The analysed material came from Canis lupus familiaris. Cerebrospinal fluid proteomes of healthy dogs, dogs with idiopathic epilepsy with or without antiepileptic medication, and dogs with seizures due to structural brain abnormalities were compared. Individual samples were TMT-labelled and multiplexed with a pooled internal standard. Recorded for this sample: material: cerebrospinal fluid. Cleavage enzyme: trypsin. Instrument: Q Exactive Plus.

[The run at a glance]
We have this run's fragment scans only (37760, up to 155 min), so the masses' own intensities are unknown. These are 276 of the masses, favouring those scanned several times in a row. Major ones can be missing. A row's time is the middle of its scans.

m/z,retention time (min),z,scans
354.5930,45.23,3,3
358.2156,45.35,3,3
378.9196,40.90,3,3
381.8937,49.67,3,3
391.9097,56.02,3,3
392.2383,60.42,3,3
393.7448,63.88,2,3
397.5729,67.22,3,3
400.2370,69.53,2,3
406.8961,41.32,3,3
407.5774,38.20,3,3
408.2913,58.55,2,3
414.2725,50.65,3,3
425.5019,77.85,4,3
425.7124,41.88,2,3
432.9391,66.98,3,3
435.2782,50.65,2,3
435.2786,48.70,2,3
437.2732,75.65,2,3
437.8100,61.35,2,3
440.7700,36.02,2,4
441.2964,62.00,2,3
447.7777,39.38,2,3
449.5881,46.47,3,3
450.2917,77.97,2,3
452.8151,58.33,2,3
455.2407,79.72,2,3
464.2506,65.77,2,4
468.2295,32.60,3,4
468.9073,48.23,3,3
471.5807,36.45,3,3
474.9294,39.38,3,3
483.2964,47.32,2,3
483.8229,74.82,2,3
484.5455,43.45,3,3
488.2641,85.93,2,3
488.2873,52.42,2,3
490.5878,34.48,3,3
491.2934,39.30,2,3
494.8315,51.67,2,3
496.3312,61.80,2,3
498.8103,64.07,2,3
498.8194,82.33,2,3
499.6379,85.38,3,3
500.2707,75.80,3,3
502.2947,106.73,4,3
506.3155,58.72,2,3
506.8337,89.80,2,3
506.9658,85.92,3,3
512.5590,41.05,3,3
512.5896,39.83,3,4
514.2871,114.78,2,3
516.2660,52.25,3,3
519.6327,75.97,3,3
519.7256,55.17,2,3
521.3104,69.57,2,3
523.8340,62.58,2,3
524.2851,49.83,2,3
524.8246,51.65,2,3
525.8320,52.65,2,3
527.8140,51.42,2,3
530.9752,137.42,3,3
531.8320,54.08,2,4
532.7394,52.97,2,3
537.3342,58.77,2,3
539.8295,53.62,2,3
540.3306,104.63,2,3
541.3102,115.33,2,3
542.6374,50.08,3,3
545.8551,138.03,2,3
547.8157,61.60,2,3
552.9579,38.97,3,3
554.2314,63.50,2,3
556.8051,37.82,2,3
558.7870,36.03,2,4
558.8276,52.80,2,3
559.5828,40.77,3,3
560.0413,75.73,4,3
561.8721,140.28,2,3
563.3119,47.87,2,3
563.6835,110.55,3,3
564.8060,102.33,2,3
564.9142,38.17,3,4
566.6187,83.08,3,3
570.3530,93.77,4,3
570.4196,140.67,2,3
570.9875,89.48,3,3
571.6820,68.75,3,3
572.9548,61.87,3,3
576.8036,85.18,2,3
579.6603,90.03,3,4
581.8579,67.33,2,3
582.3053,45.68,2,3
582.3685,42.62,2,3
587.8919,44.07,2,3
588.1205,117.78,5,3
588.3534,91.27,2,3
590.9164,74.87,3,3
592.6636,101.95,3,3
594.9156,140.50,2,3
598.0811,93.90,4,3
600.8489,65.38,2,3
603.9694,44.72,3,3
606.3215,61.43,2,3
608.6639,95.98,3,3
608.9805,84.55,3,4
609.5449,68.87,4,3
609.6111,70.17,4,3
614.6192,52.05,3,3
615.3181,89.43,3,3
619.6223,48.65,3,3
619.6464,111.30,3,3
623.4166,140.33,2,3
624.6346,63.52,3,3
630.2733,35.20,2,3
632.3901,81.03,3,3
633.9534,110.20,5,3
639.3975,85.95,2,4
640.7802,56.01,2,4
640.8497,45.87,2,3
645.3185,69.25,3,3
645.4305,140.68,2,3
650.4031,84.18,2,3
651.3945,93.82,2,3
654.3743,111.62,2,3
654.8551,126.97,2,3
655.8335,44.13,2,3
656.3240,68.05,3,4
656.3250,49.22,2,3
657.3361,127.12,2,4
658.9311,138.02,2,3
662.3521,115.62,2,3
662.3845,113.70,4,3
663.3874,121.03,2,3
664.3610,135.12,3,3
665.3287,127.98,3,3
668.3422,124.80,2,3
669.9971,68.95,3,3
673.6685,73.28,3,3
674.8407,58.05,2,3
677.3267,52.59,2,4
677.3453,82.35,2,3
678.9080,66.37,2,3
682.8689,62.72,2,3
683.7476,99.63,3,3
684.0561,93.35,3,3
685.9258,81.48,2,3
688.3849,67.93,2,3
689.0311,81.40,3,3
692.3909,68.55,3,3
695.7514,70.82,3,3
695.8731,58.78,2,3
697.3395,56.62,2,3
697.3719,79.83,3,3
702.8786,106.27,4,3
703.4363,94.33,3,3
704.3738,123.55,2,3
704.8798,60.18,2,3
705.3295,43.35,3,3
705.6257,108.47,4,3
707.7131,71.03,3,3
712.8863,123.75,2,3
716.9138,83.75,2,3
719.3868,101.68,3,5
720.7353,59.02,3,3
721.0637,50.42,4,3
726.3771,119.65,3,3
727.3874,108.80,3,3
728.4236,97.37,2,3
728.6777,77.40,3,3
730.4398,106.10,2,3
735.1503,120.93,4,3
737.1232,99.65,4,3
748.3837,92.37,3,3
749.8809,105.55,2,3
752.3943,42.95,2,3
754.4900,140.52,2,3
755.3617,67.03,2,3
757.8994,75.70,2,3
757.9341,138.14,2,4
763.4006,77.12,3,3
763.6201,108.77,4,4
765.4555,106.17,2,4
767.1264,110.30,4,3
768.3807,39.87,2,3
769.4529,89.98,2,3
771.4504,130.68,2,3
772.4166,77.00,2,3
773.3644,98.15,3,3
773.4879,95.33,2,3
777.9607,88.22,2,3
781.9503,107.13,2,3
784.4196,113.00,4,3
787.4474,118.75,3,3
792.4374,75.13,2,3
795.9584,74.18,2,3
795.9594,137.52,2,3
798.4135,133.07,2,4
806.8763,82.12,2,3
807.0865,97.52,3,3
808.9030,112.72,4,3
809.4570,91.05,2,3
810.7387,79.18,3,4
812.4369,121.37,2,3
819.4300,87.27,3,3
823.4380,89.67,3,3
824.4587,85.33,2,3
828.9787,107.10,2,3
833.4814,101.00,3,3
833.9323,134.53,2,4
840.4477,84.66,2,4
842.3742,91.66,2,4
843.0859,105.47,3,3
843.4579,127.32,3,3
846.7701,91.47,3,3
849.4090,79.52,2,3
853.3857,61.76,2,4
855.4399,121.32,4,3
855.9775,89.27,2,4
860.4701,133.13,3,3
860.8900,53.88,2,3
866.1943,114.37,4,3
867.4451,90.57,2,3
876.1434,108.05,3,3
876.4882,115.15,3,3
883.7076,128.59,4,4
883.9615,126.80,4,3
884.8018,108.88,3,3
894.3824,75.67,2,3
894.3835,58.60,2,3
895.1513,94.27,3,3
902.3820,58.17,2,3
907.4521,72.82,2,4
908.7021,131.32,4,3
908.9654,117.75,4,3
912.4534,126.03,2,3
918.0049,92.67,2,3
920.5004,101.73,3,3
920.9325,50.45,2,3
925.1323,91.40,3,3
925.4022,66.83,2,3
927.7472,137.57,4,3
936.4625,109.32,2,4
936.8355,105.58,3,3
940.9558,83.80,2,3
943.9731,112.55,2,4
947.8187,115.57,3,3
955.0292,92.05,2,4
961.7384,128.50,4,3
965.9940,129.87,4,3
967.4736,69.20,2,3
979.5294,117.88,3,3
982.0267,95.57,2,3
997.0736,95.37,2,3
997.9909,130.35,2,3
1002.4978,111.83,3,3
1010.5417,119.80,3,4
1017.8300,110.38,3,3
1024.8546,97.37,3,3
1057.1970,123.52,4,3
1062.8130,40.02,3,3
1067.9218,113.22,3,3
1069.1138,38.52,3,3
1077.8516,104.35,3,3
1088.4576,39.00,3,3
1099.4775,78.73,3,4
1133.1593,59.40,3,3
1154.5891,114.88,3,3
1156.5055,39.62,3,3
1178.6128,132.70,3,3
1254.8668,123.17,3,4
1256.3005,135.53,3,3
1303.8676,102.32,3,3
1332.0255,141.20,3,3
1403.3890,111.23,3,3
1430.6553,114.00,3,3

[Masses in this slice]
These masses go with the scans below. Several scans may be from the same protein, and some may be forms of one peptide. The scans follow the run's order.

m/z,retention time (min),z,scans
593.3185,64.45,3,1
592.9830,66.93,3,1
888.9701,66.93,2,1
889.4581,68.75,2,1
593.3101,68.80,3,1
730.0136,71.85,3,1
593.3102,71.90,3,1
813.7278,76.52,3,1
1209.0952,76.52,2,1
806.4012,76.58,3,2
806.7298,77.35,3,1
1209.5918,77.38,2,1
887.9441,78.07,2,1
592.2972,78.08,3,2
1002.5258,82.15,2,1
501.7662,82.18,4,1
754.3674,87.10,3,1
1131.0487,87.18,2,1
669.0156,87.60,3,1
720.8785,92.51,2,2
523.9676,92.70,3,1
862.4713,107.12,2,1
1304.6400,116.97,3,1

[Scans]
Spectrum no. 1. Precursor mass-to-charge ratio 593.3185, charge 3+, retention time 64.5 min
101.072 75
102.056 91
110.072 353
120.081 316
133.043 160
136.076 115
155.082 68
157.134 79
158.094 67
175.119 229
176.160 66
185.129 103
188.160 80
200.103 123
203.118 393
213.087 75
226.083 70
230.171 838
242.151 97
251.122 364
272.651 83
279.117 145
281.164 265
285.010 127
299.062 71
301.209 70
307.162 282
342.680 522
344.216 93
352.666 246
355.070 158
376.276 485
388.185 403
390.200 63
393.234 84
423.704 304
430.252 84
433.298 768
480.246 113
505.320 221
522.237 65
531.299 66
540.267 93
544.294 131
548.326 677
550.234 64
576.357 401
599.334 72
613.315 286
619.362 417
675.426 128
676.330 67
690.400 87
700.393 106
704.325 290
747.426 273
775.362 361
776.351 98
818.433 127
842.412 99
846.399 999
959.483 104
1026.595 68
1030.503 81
Ions assigned: 376.276: y1, 433.298: y2, 548.326: y3, 619.362: y4, 690.400: y5, 747.426: y6, 301.209: b1, 430.252: b2, 544.294: b3, 704.325: b4, 775.362: b5, 846.399: b6, 959.483: b7, 531.299: y3-NH3, 676.330: a4, 200.103: internal-AGA, 242.151: internal-LAG, 102.056: imm. E, 133.043: imm. C(cam), 230.171: whole tag
Top candidate: [+229.1629]-AENC[+57.0215]AALAGAAN[+0.9840]GK[+229.1629] isolated at M+1
Conf.: probable

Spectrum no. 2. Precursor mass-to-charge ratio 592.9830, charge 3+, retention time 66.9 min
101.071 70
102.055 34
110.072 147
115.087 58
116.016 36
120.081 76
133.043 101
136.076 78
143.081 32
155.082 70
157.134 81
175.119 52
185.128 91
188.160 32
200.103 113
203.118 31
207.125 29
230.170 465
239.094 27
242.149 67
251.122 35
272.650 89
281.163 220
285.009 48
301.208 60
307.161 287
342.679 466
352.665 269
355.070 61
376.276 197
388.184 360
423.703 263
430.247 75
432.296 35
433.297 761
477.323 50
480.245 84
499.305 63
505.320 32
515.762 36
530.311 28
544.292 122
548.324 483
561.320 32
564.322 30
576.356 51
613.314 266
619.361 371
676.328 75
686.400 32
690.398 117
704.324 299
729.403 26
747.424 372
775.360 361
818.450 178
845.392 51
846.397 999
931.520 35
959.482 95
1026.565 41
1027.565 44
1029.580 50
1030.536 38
Ions assigned: 376.276: y1, 433.297: y2, 548.324: y3, 619.361: y4, 690.398: y5, 747.424: y6, 818.450: y7, 301.208: b1, 430.247: b2, 544.292: b3, 704.324: b4, 775.360: b5, 846.397: b6, 959.482: b7, 530.311: y3-H2O, 676.328: a4, 115.087: internal-AA-CO, 143.081: internal-AA, 157.134: internal-AL-CO, 185.128: internal-AL, 200.103: internal-AGA, 242.149: internal-LAG, 102.055: imm. E, 133.043: imm. C(cam), 230.170: whole tag
Top candidate: [+229.1629]-AENC[+57.0215]AALAGAAN[+0.9840]GK[+229.1629]
Conf.: secure

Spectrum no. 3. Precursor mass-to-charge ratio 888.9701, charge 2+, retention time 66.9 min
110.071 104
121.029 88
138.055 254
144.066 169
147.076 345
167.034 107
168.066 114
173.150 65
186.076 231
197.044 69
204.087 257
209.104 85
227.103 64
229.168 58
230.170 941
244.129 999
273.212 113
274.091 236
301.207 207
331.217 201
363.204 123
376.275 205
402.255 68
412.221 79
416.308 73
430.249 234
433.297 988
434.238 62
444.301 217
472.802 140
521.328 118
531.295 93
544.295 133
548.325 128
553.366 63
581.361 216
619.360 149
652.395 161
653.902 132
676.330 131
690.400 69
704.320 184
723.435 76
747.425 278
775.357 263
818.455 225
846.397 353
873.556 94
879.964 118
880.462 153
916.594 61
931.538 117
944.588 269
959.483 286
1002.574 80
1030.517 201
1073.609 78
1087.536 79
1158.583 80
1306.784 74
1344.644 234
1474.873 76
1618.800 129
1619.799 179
The same neutral mass as scan 2, at another charge and at about the same time. The peaks in common include that scan's b7, y1, y2, y3, y4, y5, y6 and y7.
Ions assigned: 376.275: y1, 433.297: y2, 548.325: y3, 619.360: y4, 690.400: y5, 747.425: y6, 818.455: y7, 931.538: y8, 1002.574: y9, 1073.609: y10, 301.207: b1, 430.249: b2, 544.295: b3, 704.320: b4, 775.357: b5, 846.397: b6, 959.483: b7, 1030.517: b8, 1087.536: b9, 1158.583: b10, 1344.644: b12, 531.295: y3-NH3, 273.212: a1, 402.255: a2, 676.330: a4, 879.964: parent-H2O 2+, 880.462: parent-NH3 2+, 230.170: whole tag
Top candidate: [+229.1629]-AENC[+57.0215]AALAGAAN[+0.9840]GK[+229.1629]
Conf.: secure

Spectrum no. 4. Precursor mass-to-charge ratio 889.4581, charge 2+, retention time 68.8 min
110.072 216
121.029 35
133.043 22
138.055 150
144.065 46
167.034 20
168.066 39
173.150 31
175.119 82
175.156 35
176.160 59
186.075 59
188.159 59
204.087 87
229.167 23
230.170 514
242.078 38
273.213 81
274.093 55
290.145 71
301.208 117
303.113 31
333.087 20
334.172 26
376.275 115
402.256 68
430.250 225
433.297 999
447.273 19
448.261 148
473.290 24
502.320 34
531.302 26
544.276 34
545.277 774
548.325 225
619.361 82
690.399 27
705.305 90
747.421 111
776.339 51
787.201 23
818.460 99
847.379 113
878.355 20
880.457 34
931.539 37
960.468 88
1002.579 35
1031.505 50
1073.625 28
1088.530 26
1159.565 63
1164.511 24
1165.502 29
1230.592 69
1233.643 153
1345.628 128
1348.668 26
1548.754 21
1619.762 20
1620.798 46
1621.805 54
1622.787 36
Compared with scan 2, the neutral mass is about 0.97 Da heavier. Recurring here: scan 2's b2, y1, y2, y3, y4, y5, y6 and y7. Moved by the same mass: scan 2's b3 to 545.277, b4 to 705.305, b5 to 776.339, b6 to 847.379, b7 to 960.468.
Ions assigned: 376.275: y1, 433.297: y2, 548.325: y3, 619.361: y4, 690.399: y5, 747.421: y6, 818.460: y7, 931.539: y8, 1002.579: y9, 1073.625: y10, 1233.643: y11, 1348.668: y12, 301.208: b1, 430.250: b2, 545.277: b3, 705.305: b4, 776.339: b5, 847.379: b6, 960.468: b7, 1031.505: b8, 1088.530: b9, 1159.565: b10, 1230.592: b11, 1345.628: b12, 531.302: y3-NH3, 273.213: a1, 402.256: a2, 880.457: parent-H2O 2+, 303.113: internal-C[+57.0215]AA, 133.043: imm. C(cam), 230.170: whole tag
Top candidate: [+229.1629]-AEN[+0.9840]C[+57.0215]AALAGAAN[+0.9840]GK[+229.1629]
Conf.: secure

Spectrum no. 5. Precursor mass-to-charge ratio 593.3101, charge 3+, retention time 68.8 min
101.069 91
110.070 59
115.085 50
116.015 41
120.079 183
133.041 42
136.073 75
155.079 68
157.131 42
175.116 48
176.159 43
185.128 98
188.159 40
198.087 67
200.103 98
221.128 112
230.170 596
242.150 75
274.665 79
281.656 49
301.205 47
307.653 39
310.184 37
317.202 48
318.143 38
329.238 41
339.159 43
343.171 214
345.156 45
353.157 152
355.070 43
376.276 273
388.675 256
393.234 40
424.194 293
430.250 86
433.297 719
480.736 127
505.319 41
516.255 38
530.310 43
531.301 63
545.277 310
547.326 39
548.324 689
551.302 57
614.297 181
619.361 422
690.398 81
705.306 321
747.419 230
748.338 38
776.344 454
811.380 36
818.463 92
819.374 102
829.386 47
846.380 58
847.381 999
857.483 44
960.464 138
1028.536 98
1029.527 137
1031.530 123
The same neutral mass as scan 4, at another charge and at about the same time. Shared peaks include scan 4's b7, y1, y2, y3, y4, y5, y6 and y7.
Ions assigned: 376.276: y1, 433.297: y2, 548.324: y3, 274.665: y3 2+, 619.361: y4, 310.184: y4 2+, 690.398: y5, 747.419: y6, 818.463: y7, 301.205: b1, 430.250: b2, 545.277: b3, 705.306: b4, 776.344: b5, 847.381: b6, 960.464: b7, 530.310: y3-H2O, 531.301: y3-NH3, 185.128: internal-AL, 200.103: internal-AGA, 242.150: internal-LAG, 230.170: whole tag
Top candidate: [+229.1629]-AEN[+0.9840]C[+57.0215]AALAGAAN[+0.9840]GK[+229.1629]
Conf.: secure

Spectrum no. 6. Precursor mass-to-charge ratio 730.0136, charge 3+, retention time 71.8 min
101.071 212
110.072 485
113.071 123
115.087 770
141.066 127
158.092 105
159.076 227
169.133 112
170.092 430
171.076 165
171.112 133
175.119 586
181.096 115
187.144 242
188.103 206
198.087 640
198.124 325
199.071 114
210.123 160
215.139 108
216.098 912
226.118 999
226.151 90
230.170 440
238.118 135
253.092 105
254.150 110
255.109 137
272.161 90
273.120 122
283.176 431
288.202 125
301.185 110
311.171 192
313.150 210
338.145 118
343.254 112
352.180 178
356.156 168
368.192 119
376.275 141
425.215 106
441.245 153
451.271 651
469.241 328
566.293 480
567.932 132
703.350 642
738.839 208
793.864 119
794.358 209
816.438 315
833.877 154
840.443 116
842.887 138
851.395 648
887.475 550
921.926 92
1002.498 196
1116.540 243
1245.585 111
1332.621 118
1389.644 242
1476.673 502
Ions assigned: 175.119: y1, 288.202: y2, 451.271: y3, 566.293: y4, 703.350: y5, 352.180: y5 2+, 816.438: y6, 887.475: y7, 1002.498: y8, 1116.540: y9, 1245.585: y10, 1332.621: y11, 1389.644: y12, 1476.673: y13, 738.839: y13 2+, 851.395: y15 2+, 216.098: b3, 158.092: y1-NH3, 793.864: y14-H2O 2+, 794.358: y14-NH3 2+, 842.887: y15-NH3 2+, 921.926: y17-NH3 2+, 198.087: b3-H2O, 311.171: b4-H2O, 368.192: b5-H2O, 469.241: b6-H2O, 188.103: a3, 141.066: internal-GT-H2O, 159.076: internal-GT, 171.112: internal-LG, 187.144: internal-TL-CO, 198.124: internal-PQ-CO, 215.139: internal-TL, 226.118: internal-PQ, 253.092: internal-HD, 254.150: internal-GTL-H2O, 255.109: internal-QSG-H2O, 272.161: internal-GTL, 273.120: internal-QSG, 313.150: internal-PQS, 101.071: imm. Q, 110.072: imm. H
Top candidate: GGTLGTPQSGSENDALHDYLR
Conf.: secure

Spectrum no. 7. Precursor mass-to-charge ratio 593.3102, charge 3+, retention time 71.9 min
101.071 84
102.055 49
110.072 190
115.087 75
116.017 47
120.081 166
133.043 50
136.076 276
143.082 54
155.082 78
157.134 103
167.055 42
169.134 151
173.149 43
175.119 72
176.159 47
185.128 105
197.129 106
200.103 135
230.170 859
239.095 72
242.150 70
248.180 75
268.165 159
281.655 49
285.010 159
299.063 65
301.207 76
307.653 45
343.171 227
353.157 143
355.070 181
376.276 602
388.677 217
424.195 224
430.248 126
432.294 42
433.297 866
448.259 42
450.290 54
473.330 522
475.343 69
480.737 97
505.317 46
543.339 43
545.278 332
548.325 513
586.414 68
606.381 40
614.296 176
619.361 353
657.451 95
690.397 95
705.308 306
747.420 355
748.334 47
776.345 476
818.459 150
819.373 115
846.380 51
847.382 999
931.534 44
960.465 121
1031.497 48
Same precursor as scan 5, but 3 min later. Shared peaks include that scan's b7, y1, y2, y3, y4, y5, y6 and y7.
Ions assigned: 376.276: y1, 433.297: y2, 548.325: y3, 619.361: y4, 690.397: y5, 747.420: y6, 818.459: y7, 931.534: y8, 301.207: b1, 430.248: b2, 545.278: b3, 705.308: b4, 776.345: b5, 847.382: b6, 960.465: b7, 1031.497: b8, 115.087: internal-AA-CO, 143.082: internal-AA, 157.134: internal-AL-CO, 185.128: internal-AL, 200.103: internal-AGA, 242.150: internal-LAG, 102.055: imm. E, 133.043: imm. C(cam), 230.170: whole tag
Top candidate: [+229.1629]-AEN[+0.9840]C[+57.0215]AALAGAAN[+0.9840]GK[+229.1629]
Conf.: secure

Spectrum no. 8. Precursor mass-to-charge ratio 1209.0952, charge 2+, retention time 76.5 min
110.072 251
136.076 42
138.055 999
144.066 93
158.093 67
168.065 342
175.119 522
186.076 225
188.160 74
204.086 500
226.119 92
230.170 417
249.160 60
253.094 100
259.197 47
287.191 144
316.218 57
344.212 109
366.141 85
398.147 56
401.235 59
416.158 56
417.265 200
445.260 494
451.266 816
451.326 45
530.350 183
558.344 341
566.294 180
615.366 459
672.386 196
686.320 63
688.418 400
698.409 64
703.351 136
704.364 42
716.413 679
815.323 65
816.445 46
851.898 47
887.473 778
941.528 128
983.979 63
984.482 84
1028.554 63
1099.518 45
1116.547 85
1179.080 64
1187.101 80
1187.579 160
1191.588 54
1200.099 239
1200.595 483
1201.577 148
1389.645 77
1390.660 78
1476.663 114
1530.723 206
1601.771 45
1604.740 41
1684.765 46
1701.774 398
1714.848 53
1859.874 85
Relative to scan 6, this peptide measures about 229.16 Da heavier. Recurring here: scan 6's y3, y4, y5, y6, y7, y9, y12 and y13. Moved by the same mass: that scan's b3 to 445.260.
Ions assigned: 175.119: y1, 451.266: y3, 566.294: y4, 703.351: y5, 816.445: y6, 887.473: y7, 1116.547: y9, 1389.645: y12, 1476.663: y13, 1604.740: y14, 1701.774: y15, 1859.874: y17, 287.191: b1, 344.212: b2, 445.260: b3, 558.344: b4, 615.366: b5, 716.413: b6, 941.528: b8, 1028.554: b9, 1530.723: b14, 1601.771: b15, 1714.848: b16, 983.979: b18 2+, 158.093: y1-NH3, 686.320: y5-NH3, 984.482: y8-H2O, 1099.518: y9-NH3, 1684.765: y15-NH3, 698.409: b6-H2O, 259.197: a1, 316.218: a2, 417.265: a3, 530.350: a4, 688.418: a6, 1200.099: parent-H2O 2+, 1200.595: parent-NH3 2+, 226.119: internal-PQ, 253.094: internal-HD, 416.158: internal-HDY, 110.072: imm. H, 136.076: imm. Y, 230.170: whole tag, 1390.660: y12 isotope
Top candidate: [+229.1629]-GGTLGTPQSGSENDALHDYLR
Conf.: secure

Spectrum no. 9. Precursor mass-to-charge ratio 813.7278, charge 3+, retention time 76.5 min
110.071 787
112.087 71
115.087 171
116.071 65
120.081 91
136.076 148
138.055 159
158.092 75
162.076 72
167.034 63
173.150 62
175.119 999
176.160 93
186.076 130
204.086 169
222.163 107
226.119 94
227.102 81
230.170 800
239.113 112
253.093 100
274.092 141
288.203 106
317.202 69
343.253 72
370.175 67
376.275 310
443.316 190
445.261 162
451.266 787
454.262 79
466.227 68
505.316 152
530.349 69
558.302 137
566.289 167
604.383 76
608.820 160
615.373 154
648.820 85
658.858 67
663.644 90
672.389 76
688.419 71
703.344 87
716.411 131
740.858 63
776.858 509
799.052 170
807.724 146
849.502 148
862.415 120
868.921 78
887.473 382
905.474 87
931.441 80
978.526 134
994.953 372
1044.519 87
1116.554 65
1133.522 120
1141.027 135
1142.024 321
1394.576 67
Against scan 8, this peptide measures about 21.99 Da heavier. Recurring here: scan 8's b5, b6, y1, y3, y4, y5, y7 and y9. Shifted by that mass, divided by the ion's charge: scan 8's b18 2+ to 994.953.
Ions assigned: 175.119: y1, 288.203: y2, 451.266: y3, 566.289: y4, 703.344: y5, 887.473: y7, 1116.554: y9, 445.261: b3, 615.373: b5, 716.411: b6, 994.953: b18 2+, 158.092: y1-NH3, 1394.576: y12-NH3, 688.419: a6, 807.724: parent-H2O 3+, 226.119: internal-PQ, 253.093: internal-HD, 370.175: internal-PQSG, 110.071: imm. H, 112.087: imm. R-NH3, 136.076: imm. Y, 230.170: whole tag
Top candidate: [+229.1629]-GGTLGTPQSGSENDALHDYLR, carrying a sodium ion in place of a proton (+21.982 Da) at an undetermined site
Conf.: probable

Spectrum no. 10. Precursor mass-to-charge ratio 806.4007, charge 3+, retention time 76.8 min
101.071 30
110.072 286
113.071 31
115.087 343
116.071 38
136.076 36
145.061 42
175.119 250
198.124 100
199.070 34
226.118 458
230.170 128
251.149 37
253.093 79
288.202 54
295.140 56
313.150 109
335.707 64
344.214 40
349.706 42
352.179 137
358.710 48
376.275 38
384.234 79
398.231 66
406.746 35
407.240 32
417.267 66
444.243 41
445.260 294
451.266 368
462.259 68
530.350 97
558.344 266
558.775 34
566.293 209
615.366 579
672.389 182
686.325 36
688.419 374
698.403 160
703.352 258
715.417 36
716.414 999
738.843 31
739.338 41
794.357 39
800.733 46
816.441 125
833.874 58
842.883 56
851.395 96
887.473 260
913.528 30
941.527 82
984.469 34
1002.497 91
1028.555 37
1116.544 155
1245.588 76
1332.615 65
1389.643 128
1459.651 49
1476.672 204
The same neutral mass as scan 8, in a different charge state and at about the same time. Recurring here: scan 8's y3, y4, y5, y6, y7, y9, y12 and y13.
Ions assigned: 175.119: y1, 288.202: y2, 451.266: y3, 566.293: y4, 703.352: y5, 352.179: y5 2+, 816.441: y6, 887.473: y7, 444.243: y7 2+, 1002.497: y8, 1116.544: y9, 558.775: y9 2+, 1245.588: y10, 1332.615: y11, 1389.643: y12, 1476.672: y13, 738.843: y13 2+, 851.395: y15 2+, 344.214: b2, 445.260: b3, 558.344: b4, 615.366: b5, 716.414: b6, 941.527: b8, 1028.555: b9, 686.325: y5-NH3, 1459.651: y13-NH3, 794.357: y14-NH3 2+, 842.883: y15-NH3 2+, 698.403: b6-H2O, 417.267: a3, 530.350: a4, 688.419: a6, 913.528: a8, 800.733: parent-NH3 3+, 145.061: internal-SG, 198.124: internal-PQ-CO, 226.118: internal-PQ, 251.149: internal-LH, 253.093: internal-HD, 295.140: internal-PQS-H2O, 313.150: internal-PQS, 101.071: imm. Q, 110.072: imm. H, 136.076: imm. Y, 230.170: whole tag, 739.338: y13 2+ isotope
Top candidate: [+229.1629]-GGTLGTPQSGSENDALHDYLR
Conf.: secure

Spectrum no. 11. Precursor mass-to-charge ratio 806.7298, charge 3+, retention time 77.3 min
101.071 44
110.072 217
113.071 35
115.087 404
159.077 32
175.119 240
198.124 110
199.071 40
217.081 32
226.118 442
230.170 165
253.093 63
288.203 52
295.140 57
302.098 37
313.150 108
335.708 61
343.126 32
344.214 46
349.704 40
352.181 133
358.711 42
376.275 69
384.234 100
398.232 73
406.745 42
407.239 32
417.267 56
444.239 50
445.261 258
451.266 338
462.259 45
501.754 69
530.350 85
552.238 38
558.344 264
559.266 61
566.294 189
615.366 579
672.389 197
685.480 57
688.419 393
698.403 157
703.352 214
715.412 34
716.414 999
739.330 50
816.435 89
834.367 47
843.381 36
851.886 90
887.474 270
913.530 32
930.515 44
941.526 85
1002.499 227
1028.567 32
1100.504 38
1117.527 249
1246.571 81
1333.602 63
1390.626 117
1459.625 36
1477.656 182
Compared with scan 10, the neutral mass is about 0.99 Da heavier. Recurring here: that scan's y3, y4, y5, y5 2+, y6, y7, y7 2+ and y8. Shifted by that mass, divided by the ion's charge: that scan's y9 to 1117.527, y9 2+ to 559.266, y10 to 1246.571, y11 to 1333.602, y12 to 1390.626.
Ions assigned: 175.119: y1, 288.203: y2, 451.266: y3, 566.294: y4, 703.352: y5, 352.181: y5 2+, 816.435: y6, 887.474: y7, 444.239: y7 2+, 1002.499: y8, 501.754: y8 2+, 1117.527: y9, 559.266: y9 2+, 1246.571: y10, 1333.602: y11, 1390.626: y12, 1477.656: y13, 739.330: y13 2+, 851.886: y15 2+, 344.214: b2, 445.261: b3, 558.344: b4, 615.366: b5, 716.414: b6, 941.526: b8, 1100.504: y9-NH3, 843.381: y15-NH3 2+, 698.403: b6-H2O, 417.267: a3, 530.350: a4, 688.419: a6, 913.530: a8, 159.077: internal-GT, 198.124: internal-PQ-CO, 199.071: internal-SE-H2O, 217.081: internal-SE, 226.118: internal-PQ, 253.093: internal-HD, 295.140: internal-PQS-H2O, 302.098: internal-N[+0.9840]DA, 313.150: internal-PQS, 101.071: imm. Q, 110.072: imm. H, 230.170: whole tag
Top candidate: [+229.1629]-GGTLGTPQSGSEN[+0.9840]DALHDYLR
Conf.: secure

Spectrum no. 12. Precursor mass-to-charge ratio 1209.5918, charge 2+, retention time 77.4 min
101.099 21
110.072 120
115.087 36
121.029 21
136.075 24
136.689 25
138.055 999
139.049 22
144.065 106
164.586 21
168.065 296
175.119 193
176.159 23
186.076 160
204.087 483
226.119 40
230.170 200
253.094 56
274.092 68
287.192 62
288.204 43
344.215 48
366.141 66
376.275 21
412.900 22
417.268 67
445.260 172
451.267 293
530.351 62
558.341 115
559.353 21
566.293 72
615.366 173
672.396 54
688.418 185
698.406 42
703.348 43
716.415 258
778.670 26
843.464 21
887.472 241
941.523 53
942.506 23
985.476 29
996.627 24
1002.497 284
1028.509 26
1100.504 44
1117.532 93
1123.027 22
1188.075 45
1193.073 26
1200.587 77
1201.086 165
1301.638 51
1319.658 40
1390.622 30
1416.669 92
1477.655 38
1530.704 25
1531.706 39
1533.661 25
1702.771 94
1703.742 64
Same neutral mass as scan 11, in a different charge state and at about the same time. The peaks in common include scan 11's y3, y4, y5, y7, y8, y9, y12 and y13.
Ions assigned: 175.119: y1, 288.204: y2, 451.267: y3, 566.293: y4, 703.348: y5, 887.472: y7, 1002.497: y8, 1117.532: y9, 1390.622: y12, 1477.655: y13, 1702.771: y15, 287.192: b1, 344.215: b2, 445.260: b3, 558.341: b4, 615.366: b5, 716.415: b6, 941.523: b8, 1301.638: b12, 1416.669: b13, 1531.706: b14, 985.476: y8-NH3, 1100.504: y9-NH3, 698.406: b6-H2O, 417.268: a3, 530.351: a4, 688.418: a6, 1200.587: parent-H2O 2+, 1201.086: parent-NH3 2+, 226.119: internal-PQ, 253.094: internal-HD, 110.072: imm. H, 136.075: imm. Y, 230.170: whole tag
Top candidate: [+229.1629]-GGTLGTPQSGSEN[+0.9840]DALHDYLR
Conf.: secure

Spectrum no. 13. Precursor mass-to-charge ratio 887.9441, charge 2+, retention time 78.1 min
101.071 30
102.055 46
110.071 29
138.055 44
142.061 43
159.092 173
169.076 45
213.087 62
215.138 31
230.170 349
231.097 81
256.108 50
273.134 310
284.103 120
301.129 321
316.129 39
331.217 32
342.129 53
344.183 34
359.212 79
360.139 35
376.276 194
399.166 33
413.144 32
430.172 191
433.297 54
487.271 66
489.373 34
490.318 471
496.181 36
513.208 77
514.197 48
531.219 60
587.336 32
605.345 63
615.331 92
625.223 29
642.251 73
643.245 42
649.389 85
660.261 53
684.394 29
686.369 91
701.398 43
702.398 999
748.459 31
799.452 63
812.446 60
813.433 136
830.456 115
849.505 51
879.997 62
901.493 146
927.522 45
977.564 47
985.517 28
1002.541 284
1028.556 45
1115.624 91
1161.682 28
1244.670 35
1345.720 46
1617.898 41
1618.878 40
Ions assigned: 376.276: y1, 433.297: y2, 490.318: y3, 605.345: y4, 702.398: y5, 830.456: y6, 901.493: y7, 1002.541: y8, 1115.624: y9, 1244.670: y10, 1345.720: y11, 301.129: b2, 430.172: b3, 531.219: b4, 660.261: b5, 587.336: y4-H2O, 812.446: y6-H2O, 813.433: y6-NH3, 985.517: y8-NH3, 284.103: b2-NH3, 413.144: b3-NH3, 513.208: b4-H2O, 514.197: b4-NH3, 642.251: b5-H2O, 273.134: a2, 213.087: internal-PD, 215.138: internal-IT, 231.097: internal-ET, 316.129: internal-WE, 342.129: internal-ETE-H2O, 344.183: internal-TEI, 360.139: internal-ETE, 101.071: imm. Q, 102.055: imm. E, 159.092: imm. W, 230.170: whole tag
Top candidate: NWETEITAQPDGGK[+229.1629]
Conf.: secure

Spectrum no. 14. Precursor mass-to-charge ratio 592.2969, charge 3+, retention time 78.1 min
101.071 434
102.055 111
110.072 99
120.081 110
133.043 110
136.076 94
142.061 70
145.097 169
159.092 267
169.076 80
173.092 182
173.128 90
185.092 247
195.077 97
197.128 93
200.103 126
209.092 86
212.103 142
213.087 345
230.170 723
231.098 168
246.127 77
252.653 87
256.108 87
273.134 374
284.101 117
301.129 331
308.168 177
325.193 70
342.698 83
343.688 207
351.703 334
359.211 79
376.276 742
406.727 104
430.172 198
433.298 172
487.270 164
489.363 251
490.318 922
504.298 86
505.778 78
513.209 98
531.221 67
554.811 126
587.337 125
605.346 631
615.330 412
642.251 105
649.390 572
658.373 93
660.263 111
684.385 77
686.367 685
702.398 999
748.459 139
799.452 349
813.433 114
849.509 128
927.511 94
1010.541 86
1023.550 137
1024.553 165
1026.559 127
The same neutral mass as scan 13, at another charge and at about the same time. Recurring here: that scan's b3, b4, b5, y1, y2, y3, y4 and y5.
Ions assigned: 376.276: y1, 433.298: y2, 490.318: y3, 605.346: y4, 702.398: y5, 351.703: y5 2+, 301.129: b2, 430.172: b3, 531.221: b4, 660.263: b5, 587.337: y4-H2O, 684.385: y5-H2O, 342.698: y5-H2O 2+, 813.433: y6-NH3, 406.727: y6-H2O 2+, 284.101: b2-NH3, 513.209: b4-H2O, 642.251: b5-H2O, 273.134: a2, 145.097: internal-TA-CO, 173.092: internal-TA, 185.092: internal-PD-CO, 200.103: internal-AQ, 213.087: internal-PD, 231.098: internal-ET, 101.071: imm. Q, 102.055: imm. E, 159.092: imm. W, 230.170: whole tag
Top candidate: NWETEITAQPDGGK[+229.1629]
Conf.: secure

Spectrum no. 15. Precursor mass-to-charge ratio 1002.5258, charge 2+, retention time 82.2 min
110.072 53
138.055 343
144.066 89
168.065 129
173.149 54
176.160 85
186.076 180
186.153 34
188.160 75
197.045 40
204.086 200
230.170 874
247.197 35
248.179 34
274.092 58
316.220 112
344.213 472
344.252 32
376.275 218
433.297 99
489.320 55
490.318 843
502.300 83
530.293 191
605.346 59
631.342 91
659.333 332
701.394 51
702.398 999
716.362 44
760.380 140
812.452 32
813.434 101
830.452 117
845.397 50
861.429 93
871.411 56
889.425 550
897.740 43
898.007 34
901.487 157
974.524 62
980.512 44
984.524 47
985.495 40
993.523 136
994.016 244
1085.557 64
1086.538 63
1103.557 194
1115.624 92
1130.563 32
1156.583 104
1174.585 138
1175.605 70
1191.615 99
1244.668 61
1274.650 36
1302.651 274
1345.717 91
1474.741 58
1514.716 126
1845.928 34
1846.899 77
Compared with scan 13, the neutral mass is about 229.16 Da heavier. Recurring here: scan 13's y3, y4, y5, y6, y7, y9, y10 and y11. Moved by the same mass: that scan's b2 to 530.293, b3 to 659.333, b4 to 760.380, b5 to 889.425.
Ions assigned: 376.275: y1, 433.297: y2, 490.318: y3, 605.346: y4, 702.398: y5, 830.452: y6, 901.487: y7, 1115.624: y9, 1244.668: y10, 1345.717: y11, 344.213: b1, 530.293: b2, 659.333: b3, 760.380: b4, 889.425: b5, 1103.557: b7, 1174.585: b8, 1302.651: b9, 812.452: y6-H2O, 813.434: y6-NH3, 984.524: y8-H2O, 871.411: b5-H2O, 1086.538: b7-NH3, 1156.583: b8-H2O, 316.220: a1, 502.300: a2, 631.342: a3, 861.429: a5, 1274.650: a9, 993.523: parent-H2O 2+, 994.016: parent-NH3 2+, 230.170: whole tag
Top candidate: [+229.1629]-NWETEITAQPDGGK[+229.1629]
Conf.: secure

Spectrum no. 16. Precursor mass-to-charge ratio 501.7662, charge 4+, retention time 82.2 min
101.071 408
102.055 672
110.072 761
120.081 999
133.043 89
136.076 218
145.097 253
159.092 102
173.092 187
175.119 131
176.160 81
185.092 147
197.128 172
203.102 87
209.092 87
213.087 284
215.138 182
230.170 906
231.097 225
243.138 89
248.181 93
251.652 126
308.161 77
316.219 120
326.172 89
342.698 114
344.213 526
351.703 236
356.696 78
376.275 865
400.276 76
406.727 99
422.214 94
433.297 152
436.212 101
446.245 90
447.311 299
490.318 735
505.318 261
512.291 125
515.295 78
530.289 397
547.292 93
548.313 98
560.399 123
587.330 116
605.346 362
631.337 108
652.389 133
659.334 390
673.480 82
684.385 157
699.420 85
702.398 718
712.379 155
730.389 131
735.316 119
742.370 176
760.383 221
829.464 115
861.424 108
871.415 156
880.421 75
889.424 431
The same neutral mass as scan 15, at another charge and at about the same time. Shared peaks include scan 15's b3, b4, b5, y1, y2, y3, y4 and y5.
Ions assigned: 376.275: y1, 433.297: y2, 490.318: y3, 605.346: y4, 702.398: y5, 351.703: y5 2+, 344.213: b1, 530.289: b2, 659.334: b3, 760.383: b4, 889.424: b5, 587.330: y4-H2O, 684.385: y5-H2O, 342.698: y5-H2O 2+, 406.727: y6-H2O 2+, 742.370: b4-H2O, 871.415: b5-H2O, 316.219: a1, 631.337: a3, 861.424: a5, 145.097: internal-TA-CO, 173.092: internal-TA, 185.092: internal-PD-CO, 197.128: internal-IT-H2O, 203.102: internal-ET-CO, 213.087: internal-PD, 215.138: internal-IT, 231.097: internal-ET, 101.071: imm. Q, 102.055: imm. E, 159.092: imm. W, 230.170: whole tag
Top candidate: [+229.1629]-NWETEITAQPDGGK[+229.1629]
Conf.: secure

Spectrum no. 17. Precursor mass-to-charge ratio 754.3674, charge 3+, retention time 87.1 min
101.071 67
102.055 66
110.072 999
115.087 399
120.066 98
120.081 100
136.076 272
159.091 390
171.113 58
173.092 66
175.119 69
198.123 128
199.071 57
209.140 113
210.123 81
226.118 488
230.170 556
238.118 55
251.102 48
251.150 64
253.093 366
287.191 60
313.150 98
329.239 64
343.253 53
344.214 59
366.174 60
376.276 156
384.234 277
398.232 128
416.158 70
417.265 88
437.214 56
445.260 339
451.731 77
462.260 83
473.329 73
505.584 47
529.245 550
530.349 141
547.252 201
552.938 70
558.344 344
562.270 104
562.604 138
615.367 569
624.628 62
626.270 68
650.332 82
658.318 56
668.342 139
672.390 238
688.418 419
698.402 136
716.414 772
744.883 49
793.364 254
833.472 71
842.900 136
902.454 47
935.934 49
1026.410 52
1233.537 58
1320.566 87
Relative to scan 8, this peptide measures about 156.10 Da lighter. Shared peaks include that scan's b1, b2, b3, b4, b5 and b6. Shifted by that mass: scan 8's y5 to 547.252 (y4 here), y12 to 1233.537 (y11 here), y13 to 1320.566 (y12 here).
Ions assigned: 547.252: y4, 1233.537: y11, 1320.566: y12, 287.191: b1, 344.214: b2, 445.260: b3, 558.344: b4, 615.367: b5, 716.414: b6, 529.245: y4-H2O, 698.402: b6-H2O, 417.265: a3, 530.349: a4, 688.418: a6, 171.113: internal-LG, 198.123: internal-PQ-CO, 226.118: internal-PQ, 251.150: internal-LH, 253.093: internal-HD, 313.150: internal-PQS, 366.174: internal-LHD, 416.158: internal-HDY, 437.214: internal-DALH, 101.071: imm. Q, 102.055: imm. E, 110.072: imm. H, 136.076: imm. Y, 230.170: whole tag
Top candidate: [+229.1629]-GGTLGTPQSGSENDALHDYL
Conf.: probable

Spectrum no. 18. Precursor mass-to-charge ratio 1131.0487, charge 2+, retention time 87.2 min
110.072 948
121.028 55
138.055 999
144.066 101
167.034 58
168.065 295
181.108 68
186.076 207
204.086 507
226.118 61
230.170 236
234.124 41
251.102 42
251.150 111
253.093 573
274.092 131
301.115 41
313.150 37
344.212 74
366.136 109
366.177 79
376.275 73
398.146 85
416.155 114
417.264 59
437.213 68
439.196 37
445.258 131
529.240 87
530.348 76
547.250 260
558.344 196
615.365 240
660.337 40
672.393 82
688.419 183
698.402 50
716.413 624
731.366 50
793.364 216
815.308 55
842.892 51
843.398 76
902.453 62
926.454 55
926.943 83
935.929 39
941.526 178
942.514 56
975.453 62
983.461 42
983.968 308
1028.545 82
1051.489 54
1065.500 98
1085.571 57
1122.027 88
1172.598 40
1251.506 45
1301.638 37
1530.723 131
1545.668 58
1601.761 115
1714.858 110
The same neutral mass as scan 17, at another charge and at about the same time. The peaks in common include that scan's b2, b3, b4, b5, b6 and y4.
Ions assigned: 547.250: y4, 660.337: y5, 731.366: y6, 1545.668: y14, 344.212: b2, 445.258: b3, 558.344: b4, 615.365: b5, 716.413: b6, 941.526: b8, 1028.545: b9, 1085.571: b10, 1172.598: b11, 1301.638: b12, 1530.723: b14, 1601.761: b15, 1714.858: b16, 926.454: b17 2+, 983.968: b18 2+, 1065.500: b19 2+, 529.240: y4-H2O, 698.402: b6-H2O, 975.453: b18-NH3 2+, 417.264: a3, 530.348: a4, 688.419: a6, 1122.027: parent-H2O 2+, 226.118: internal-PQ, 251.150: internal-LH, 253.093: internal-HD, 301.115: internal-NDA, 313.150: internal-PQS, 366.177: internal-LHD, 416.155: internal-HDY, 437.213: internal-DALH, 110.072: imm. H, 230.170: whole tag
Top candidate: [+229.1629]-GGTLGTPQSGSENDALHDYL
Conf.: secure

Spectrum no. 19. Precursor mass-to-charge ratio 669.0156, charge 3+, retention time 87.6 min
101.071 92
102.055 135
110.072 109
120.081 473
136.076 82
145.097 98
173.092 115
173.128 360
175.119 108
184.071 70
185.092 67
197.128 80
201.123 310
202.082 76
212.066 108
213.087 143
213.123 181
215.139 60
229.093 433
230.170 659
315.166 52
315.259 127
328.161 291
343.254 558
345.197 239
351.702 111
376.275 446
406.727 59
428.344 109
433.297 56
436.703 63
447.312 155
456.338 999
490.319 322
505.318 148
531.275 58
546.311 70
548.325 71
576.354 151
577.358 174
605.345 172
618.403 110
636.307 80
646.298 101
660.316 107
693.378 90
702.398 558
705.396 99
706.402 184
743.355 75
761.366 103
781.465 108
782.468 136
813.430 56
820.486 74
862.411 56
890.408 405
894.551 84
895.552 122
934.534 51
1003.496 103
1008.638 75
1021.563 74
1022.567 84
Against scan 15, this peptide measures about 0.99 Da heavier. The peaks in common include scan 15's y1, y2, y3, y4 and y5. Shifted by that mass: that scan's b1 to 345.197, b2 to 531.275, b3 to 660.316, b4 to 761.366, b5 to 890.408.
Ions assigned: 376.275: y1, 433.297: y2, 490.319: y3, 605.345: y4, 702.398: y5, 351.702: y5 2+, 345.197: b1, 531.275: b2, 660.316: b3, 761.366: b4, 890.408: b5, 1003.496: b6, 813.430: y6-NH3, 406.727: y6-H2O 2+, 743.355: b4-H2O, 862.411: a5, 101.071: imm. Q, 102.055: imm. E, 230.170: whole tag
Top candidate: [+229.1629]-N[+0.9840]WETEITAQPDGGK[+229.1629]
Conf.: secure

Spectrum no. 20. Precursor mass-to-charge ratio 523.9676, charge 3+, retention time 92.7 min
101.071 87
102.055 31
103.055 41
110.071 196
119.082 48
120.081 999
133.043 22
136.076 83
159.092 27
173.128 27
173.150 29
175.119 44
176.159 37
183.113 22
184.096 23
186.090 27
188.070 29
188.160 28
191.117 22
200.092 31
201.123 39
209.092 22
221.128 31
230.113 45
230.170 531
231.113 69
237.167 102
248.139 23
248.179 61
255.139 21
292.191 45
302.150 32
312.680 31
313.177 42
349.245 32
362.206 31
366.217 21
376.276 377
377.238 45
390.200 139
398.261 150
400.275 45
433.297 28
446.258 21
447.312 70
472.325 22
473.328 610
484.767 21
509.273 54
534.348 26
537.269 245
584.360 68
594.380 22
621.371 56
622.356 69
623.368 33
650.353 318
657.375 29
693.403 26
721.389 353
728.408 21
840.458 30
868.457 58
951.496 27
Ions assigned: 376.276: y1, 473.328: y2, 237.167: y2 2+, 390.200: b1, 537.269: b2, 650.353: b3, 721.389: b4, 868.457: b5, 584.360: y3-NH3, 951.496: b6-H2O, 362.206: a1, 509.273: a2, 622.356: a3, 840.458: a5, 230.113: internal-TQ, 101.071: imm. Q, 120.081: imm. F, 133.043: imm. C(cam), 230.170: whole tag
Top candidate: [+229.1629]-C[+57.0215]FLAFTQPK[+229.1629]
Conf.: secure

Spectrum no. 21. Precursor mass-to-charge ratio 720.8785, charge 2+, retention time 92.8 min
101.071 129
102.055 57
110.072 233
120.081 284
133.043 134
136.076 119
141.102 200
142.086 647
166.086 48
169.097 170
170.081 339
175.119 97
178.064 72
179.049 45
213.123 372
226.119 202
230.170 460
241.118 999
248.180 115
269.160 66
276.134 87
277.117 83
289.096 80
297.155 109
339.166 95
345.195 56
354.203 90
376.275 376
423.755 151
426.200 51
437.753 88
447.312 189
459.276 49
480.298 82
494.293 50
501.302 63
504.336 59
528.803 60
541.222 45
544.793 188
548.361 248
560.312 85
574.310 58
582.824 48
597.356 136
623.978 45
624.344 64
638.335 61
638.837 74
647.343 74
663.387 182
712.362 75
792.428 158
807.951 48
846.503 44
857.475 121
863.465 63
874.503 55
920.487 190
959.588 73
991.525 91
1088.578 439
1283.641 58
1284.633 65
Ions assigned: 166.086: y1, 345.195: b1, 501.302: b2, 874.503: b5, 437.753: b5 2+, 494.293: b6 2+, 574.310: b7 2+, 638.335: b8 2+, 276.134: y2-H2O, 277.117: y2-NH3, 597.356: b3-NH3, 857.475: b5-NH3, 846.503: a5, 712.362: parent-NH3 2+, 101.071: imm. Q, 120.081: imm. F, 133.043: imm. C(cam), 136.076: imm. Y, 230.170: whole tag, 638.837: b8 2+ isotope
Top candidate: [+229.1629]-DRLPYIC[+57.0215]QF
Conf.: favoured

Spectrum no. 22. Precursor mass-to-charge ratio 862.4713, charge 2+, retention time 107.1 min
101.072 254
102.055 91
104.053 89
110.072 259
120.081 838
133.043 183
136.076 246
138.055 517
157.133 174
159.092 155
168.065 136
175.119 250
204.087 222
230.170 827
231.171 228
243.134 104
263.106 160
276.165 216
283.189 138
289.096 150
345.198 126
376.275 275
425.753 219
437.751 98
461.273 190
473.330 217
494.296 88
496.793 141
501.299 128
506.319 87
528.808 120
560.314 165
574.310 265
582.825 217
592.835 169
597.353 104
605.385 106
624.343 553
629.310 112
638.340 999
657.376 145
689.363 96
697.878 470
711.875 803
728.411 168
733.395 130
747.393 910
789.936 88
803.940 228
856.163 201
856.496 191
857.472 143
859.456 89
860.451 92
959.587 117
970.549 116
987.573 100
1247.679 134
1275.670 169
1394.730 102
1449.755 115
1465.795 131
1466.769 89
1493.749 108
Ions assigned: 231.171: y2, 345.198: b1, 501.299: b2, 494.296: b6 2+, 574.310: b7 2+, 1275.670: b8, 638.340: b8 2+, 711.875: b9 2+, 747.393: b10 2+, 803.940: b11 2+, 560.314: y5-NH3, 597.353: b3-NH3, 856.496: b5-H2O, 857.472: b5-NH3, 970.549: b6-NH3, 1247.679: a8, 289.096: internal-C[+57.0215]Q, 101.072: imm. Q, 120.081: imm. F, 133.043: imm. C(cam), 136.076: imm. Y, 230.170: whole tag
Top candidate: [+229.1629]-DRLPYIC[+57.0215]QFAIV
Conf.: secure

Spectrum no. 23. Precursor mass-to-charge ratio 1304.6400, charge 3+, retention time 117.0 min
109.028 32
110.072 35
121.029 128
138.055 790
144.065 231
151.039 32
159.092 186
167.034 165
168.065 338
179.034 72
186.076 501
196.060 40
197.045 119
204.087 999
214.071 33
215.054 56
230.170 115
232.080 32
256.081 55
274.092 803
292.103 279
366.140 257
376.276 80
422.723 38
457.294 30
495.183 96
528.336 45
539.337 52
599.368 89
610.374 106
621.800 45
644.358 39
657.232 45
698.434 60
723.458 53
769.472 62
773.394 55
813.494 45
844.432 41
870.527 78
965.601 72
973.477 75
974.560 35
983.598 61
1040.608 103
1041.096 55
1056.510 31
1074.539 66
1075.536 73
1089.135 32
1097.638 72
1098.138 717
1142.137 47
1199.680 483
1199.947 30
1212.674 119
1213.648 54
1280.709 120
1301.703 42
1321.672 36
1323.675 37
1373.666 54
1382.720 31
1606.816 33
Ions assigned: 376.276: y1, 539.337: y2, 610.374: y3, 723.458: y4, 974.560: y7, 1321.672: y10, 1606.816: y12, 644.358: b5, 773.394: b6, 844.432: b7, 973.477: b8, 1074.539: b9, 1373.666: b11, 1056.510: b9-H2O, 110.072: imm. H, 159.092: imm. W, 230.170: whole tag, 1075.536: b9 isotope
Top candidate: [+229.1629]-QSAGAEAETWLGLNDMAAEGAWVDMTGGHIAYK[+229.1629] isolated at M+3
Conf.: probable

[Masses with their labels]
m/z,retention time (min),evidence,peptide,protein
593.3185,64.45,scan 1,[+229.1629]-AENC[+57.0215]AALAGAAN[+0.9840]GK[+229.1629] isolated at M+1,CLEC3B
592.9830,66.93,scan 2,[+229.1629]-AENC[+57.0215]AALAGAAN[+0.9840]GK[+229.1629],CLEC3B
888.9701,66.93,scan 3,[+229.1629]-AENC[+57.0215]AALAGAAN[+0.9840]GK[+229.1629],CLEC3B
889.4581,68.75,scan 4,[+229.1629]-AEN[+0.9840]C[+57.0215]AALAGAAN[+0.9840]GK[+229.1629],CLEC3B
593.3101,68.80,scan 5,[+229.1629]-AEN[+0.9840]C[+57.0215]AALAGAAN[+0.9840]GK[+229.1629],CLEC3B
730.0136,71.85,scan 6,GGTLGTPQSGSENDALHDYLR,CLEC3B
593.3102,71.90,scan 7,[+229.1629]-AEN[+0.9840]C[+57.0215]AALAGAAN[+0.9840]GK[+229.1629],CLEC3B
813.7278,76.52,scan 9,[+229.1629]-GGTLGTPQSGSENDALHDYLR with a sodium ion in place of a proton (+21.982 Da) (unlocalised),CLEC3B
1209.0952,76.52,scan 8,[+229.1629]-GGTLGTPQSGSENDALHDYLR,CLEC3B
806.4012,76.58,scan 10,[+229.1629]-GGTLGTPQSGSENDALHDYLR,CLEC3B
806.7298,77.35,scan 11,[+229.1629]-GGTLGTPQSGSEN[+0.9840]DALHDYLR,CLEC3B
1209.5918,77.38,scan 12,[+229.1629]-GGTLGTPQSGSEN[+0.9840]DALHDYLR,CLEC3B
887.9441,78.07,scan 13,NWETEITAQPDGGK[+229.1629],CLEC3B
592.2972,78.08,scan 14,NWETEITAQPDGGK[+229.1629],CLEC3B
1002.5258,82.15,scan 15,[+229.1629]-NWETEITAQPDGGK[+229.1629],CLEC3B
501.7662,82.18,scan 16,[+229.1629]-NWETEITAQPDGGK[+229.1629],CLEC3B
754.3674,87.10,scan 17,[+229.1629]-GGTLGTPQSGSENDALHDYL,CLEC3B
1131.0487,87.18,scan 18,[+229.1629]-GGTLGTPQSGSENDALHDYL,CLEC3B
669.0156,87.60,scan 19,[+229.1629]-N[+0.9840]WETEITAQPDGGK[+229.1629],CLEC3B
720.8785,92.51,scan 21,[+229.1629]-DRLPYIC[+57.0215]QF (uncertain),"CLEC3B, if the peptide is right"
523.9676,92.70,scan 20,[+229.1629]-C[+57.0215]FLAFTQPK[+229.1629],CLEC3B
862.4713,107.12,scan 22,[+229.1629]-DRLPYIC[+57.0215]QFAIV,CLEC3B
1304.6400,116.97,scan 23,[+229.1629]-QSAGAEAETWLGLNDMAAEGAWVDMTGGHIAYK[+229.1629] isolated at M+3,CLEC3B

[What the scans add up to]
- Scans 1, 2, 3, 4, 5, 6, 7, 8, 9, 10, 11, 12, 13, 14, 15, 16, 17, 18, 19, 20, 22 and 23: 7 peptides of C-type lectin domain family 3 member B (CLEC3B, A0A8C0N269). These scans cover residues 81-89, 102-183 and 191-202 of its 202 residues. Scan 21 may belong here too.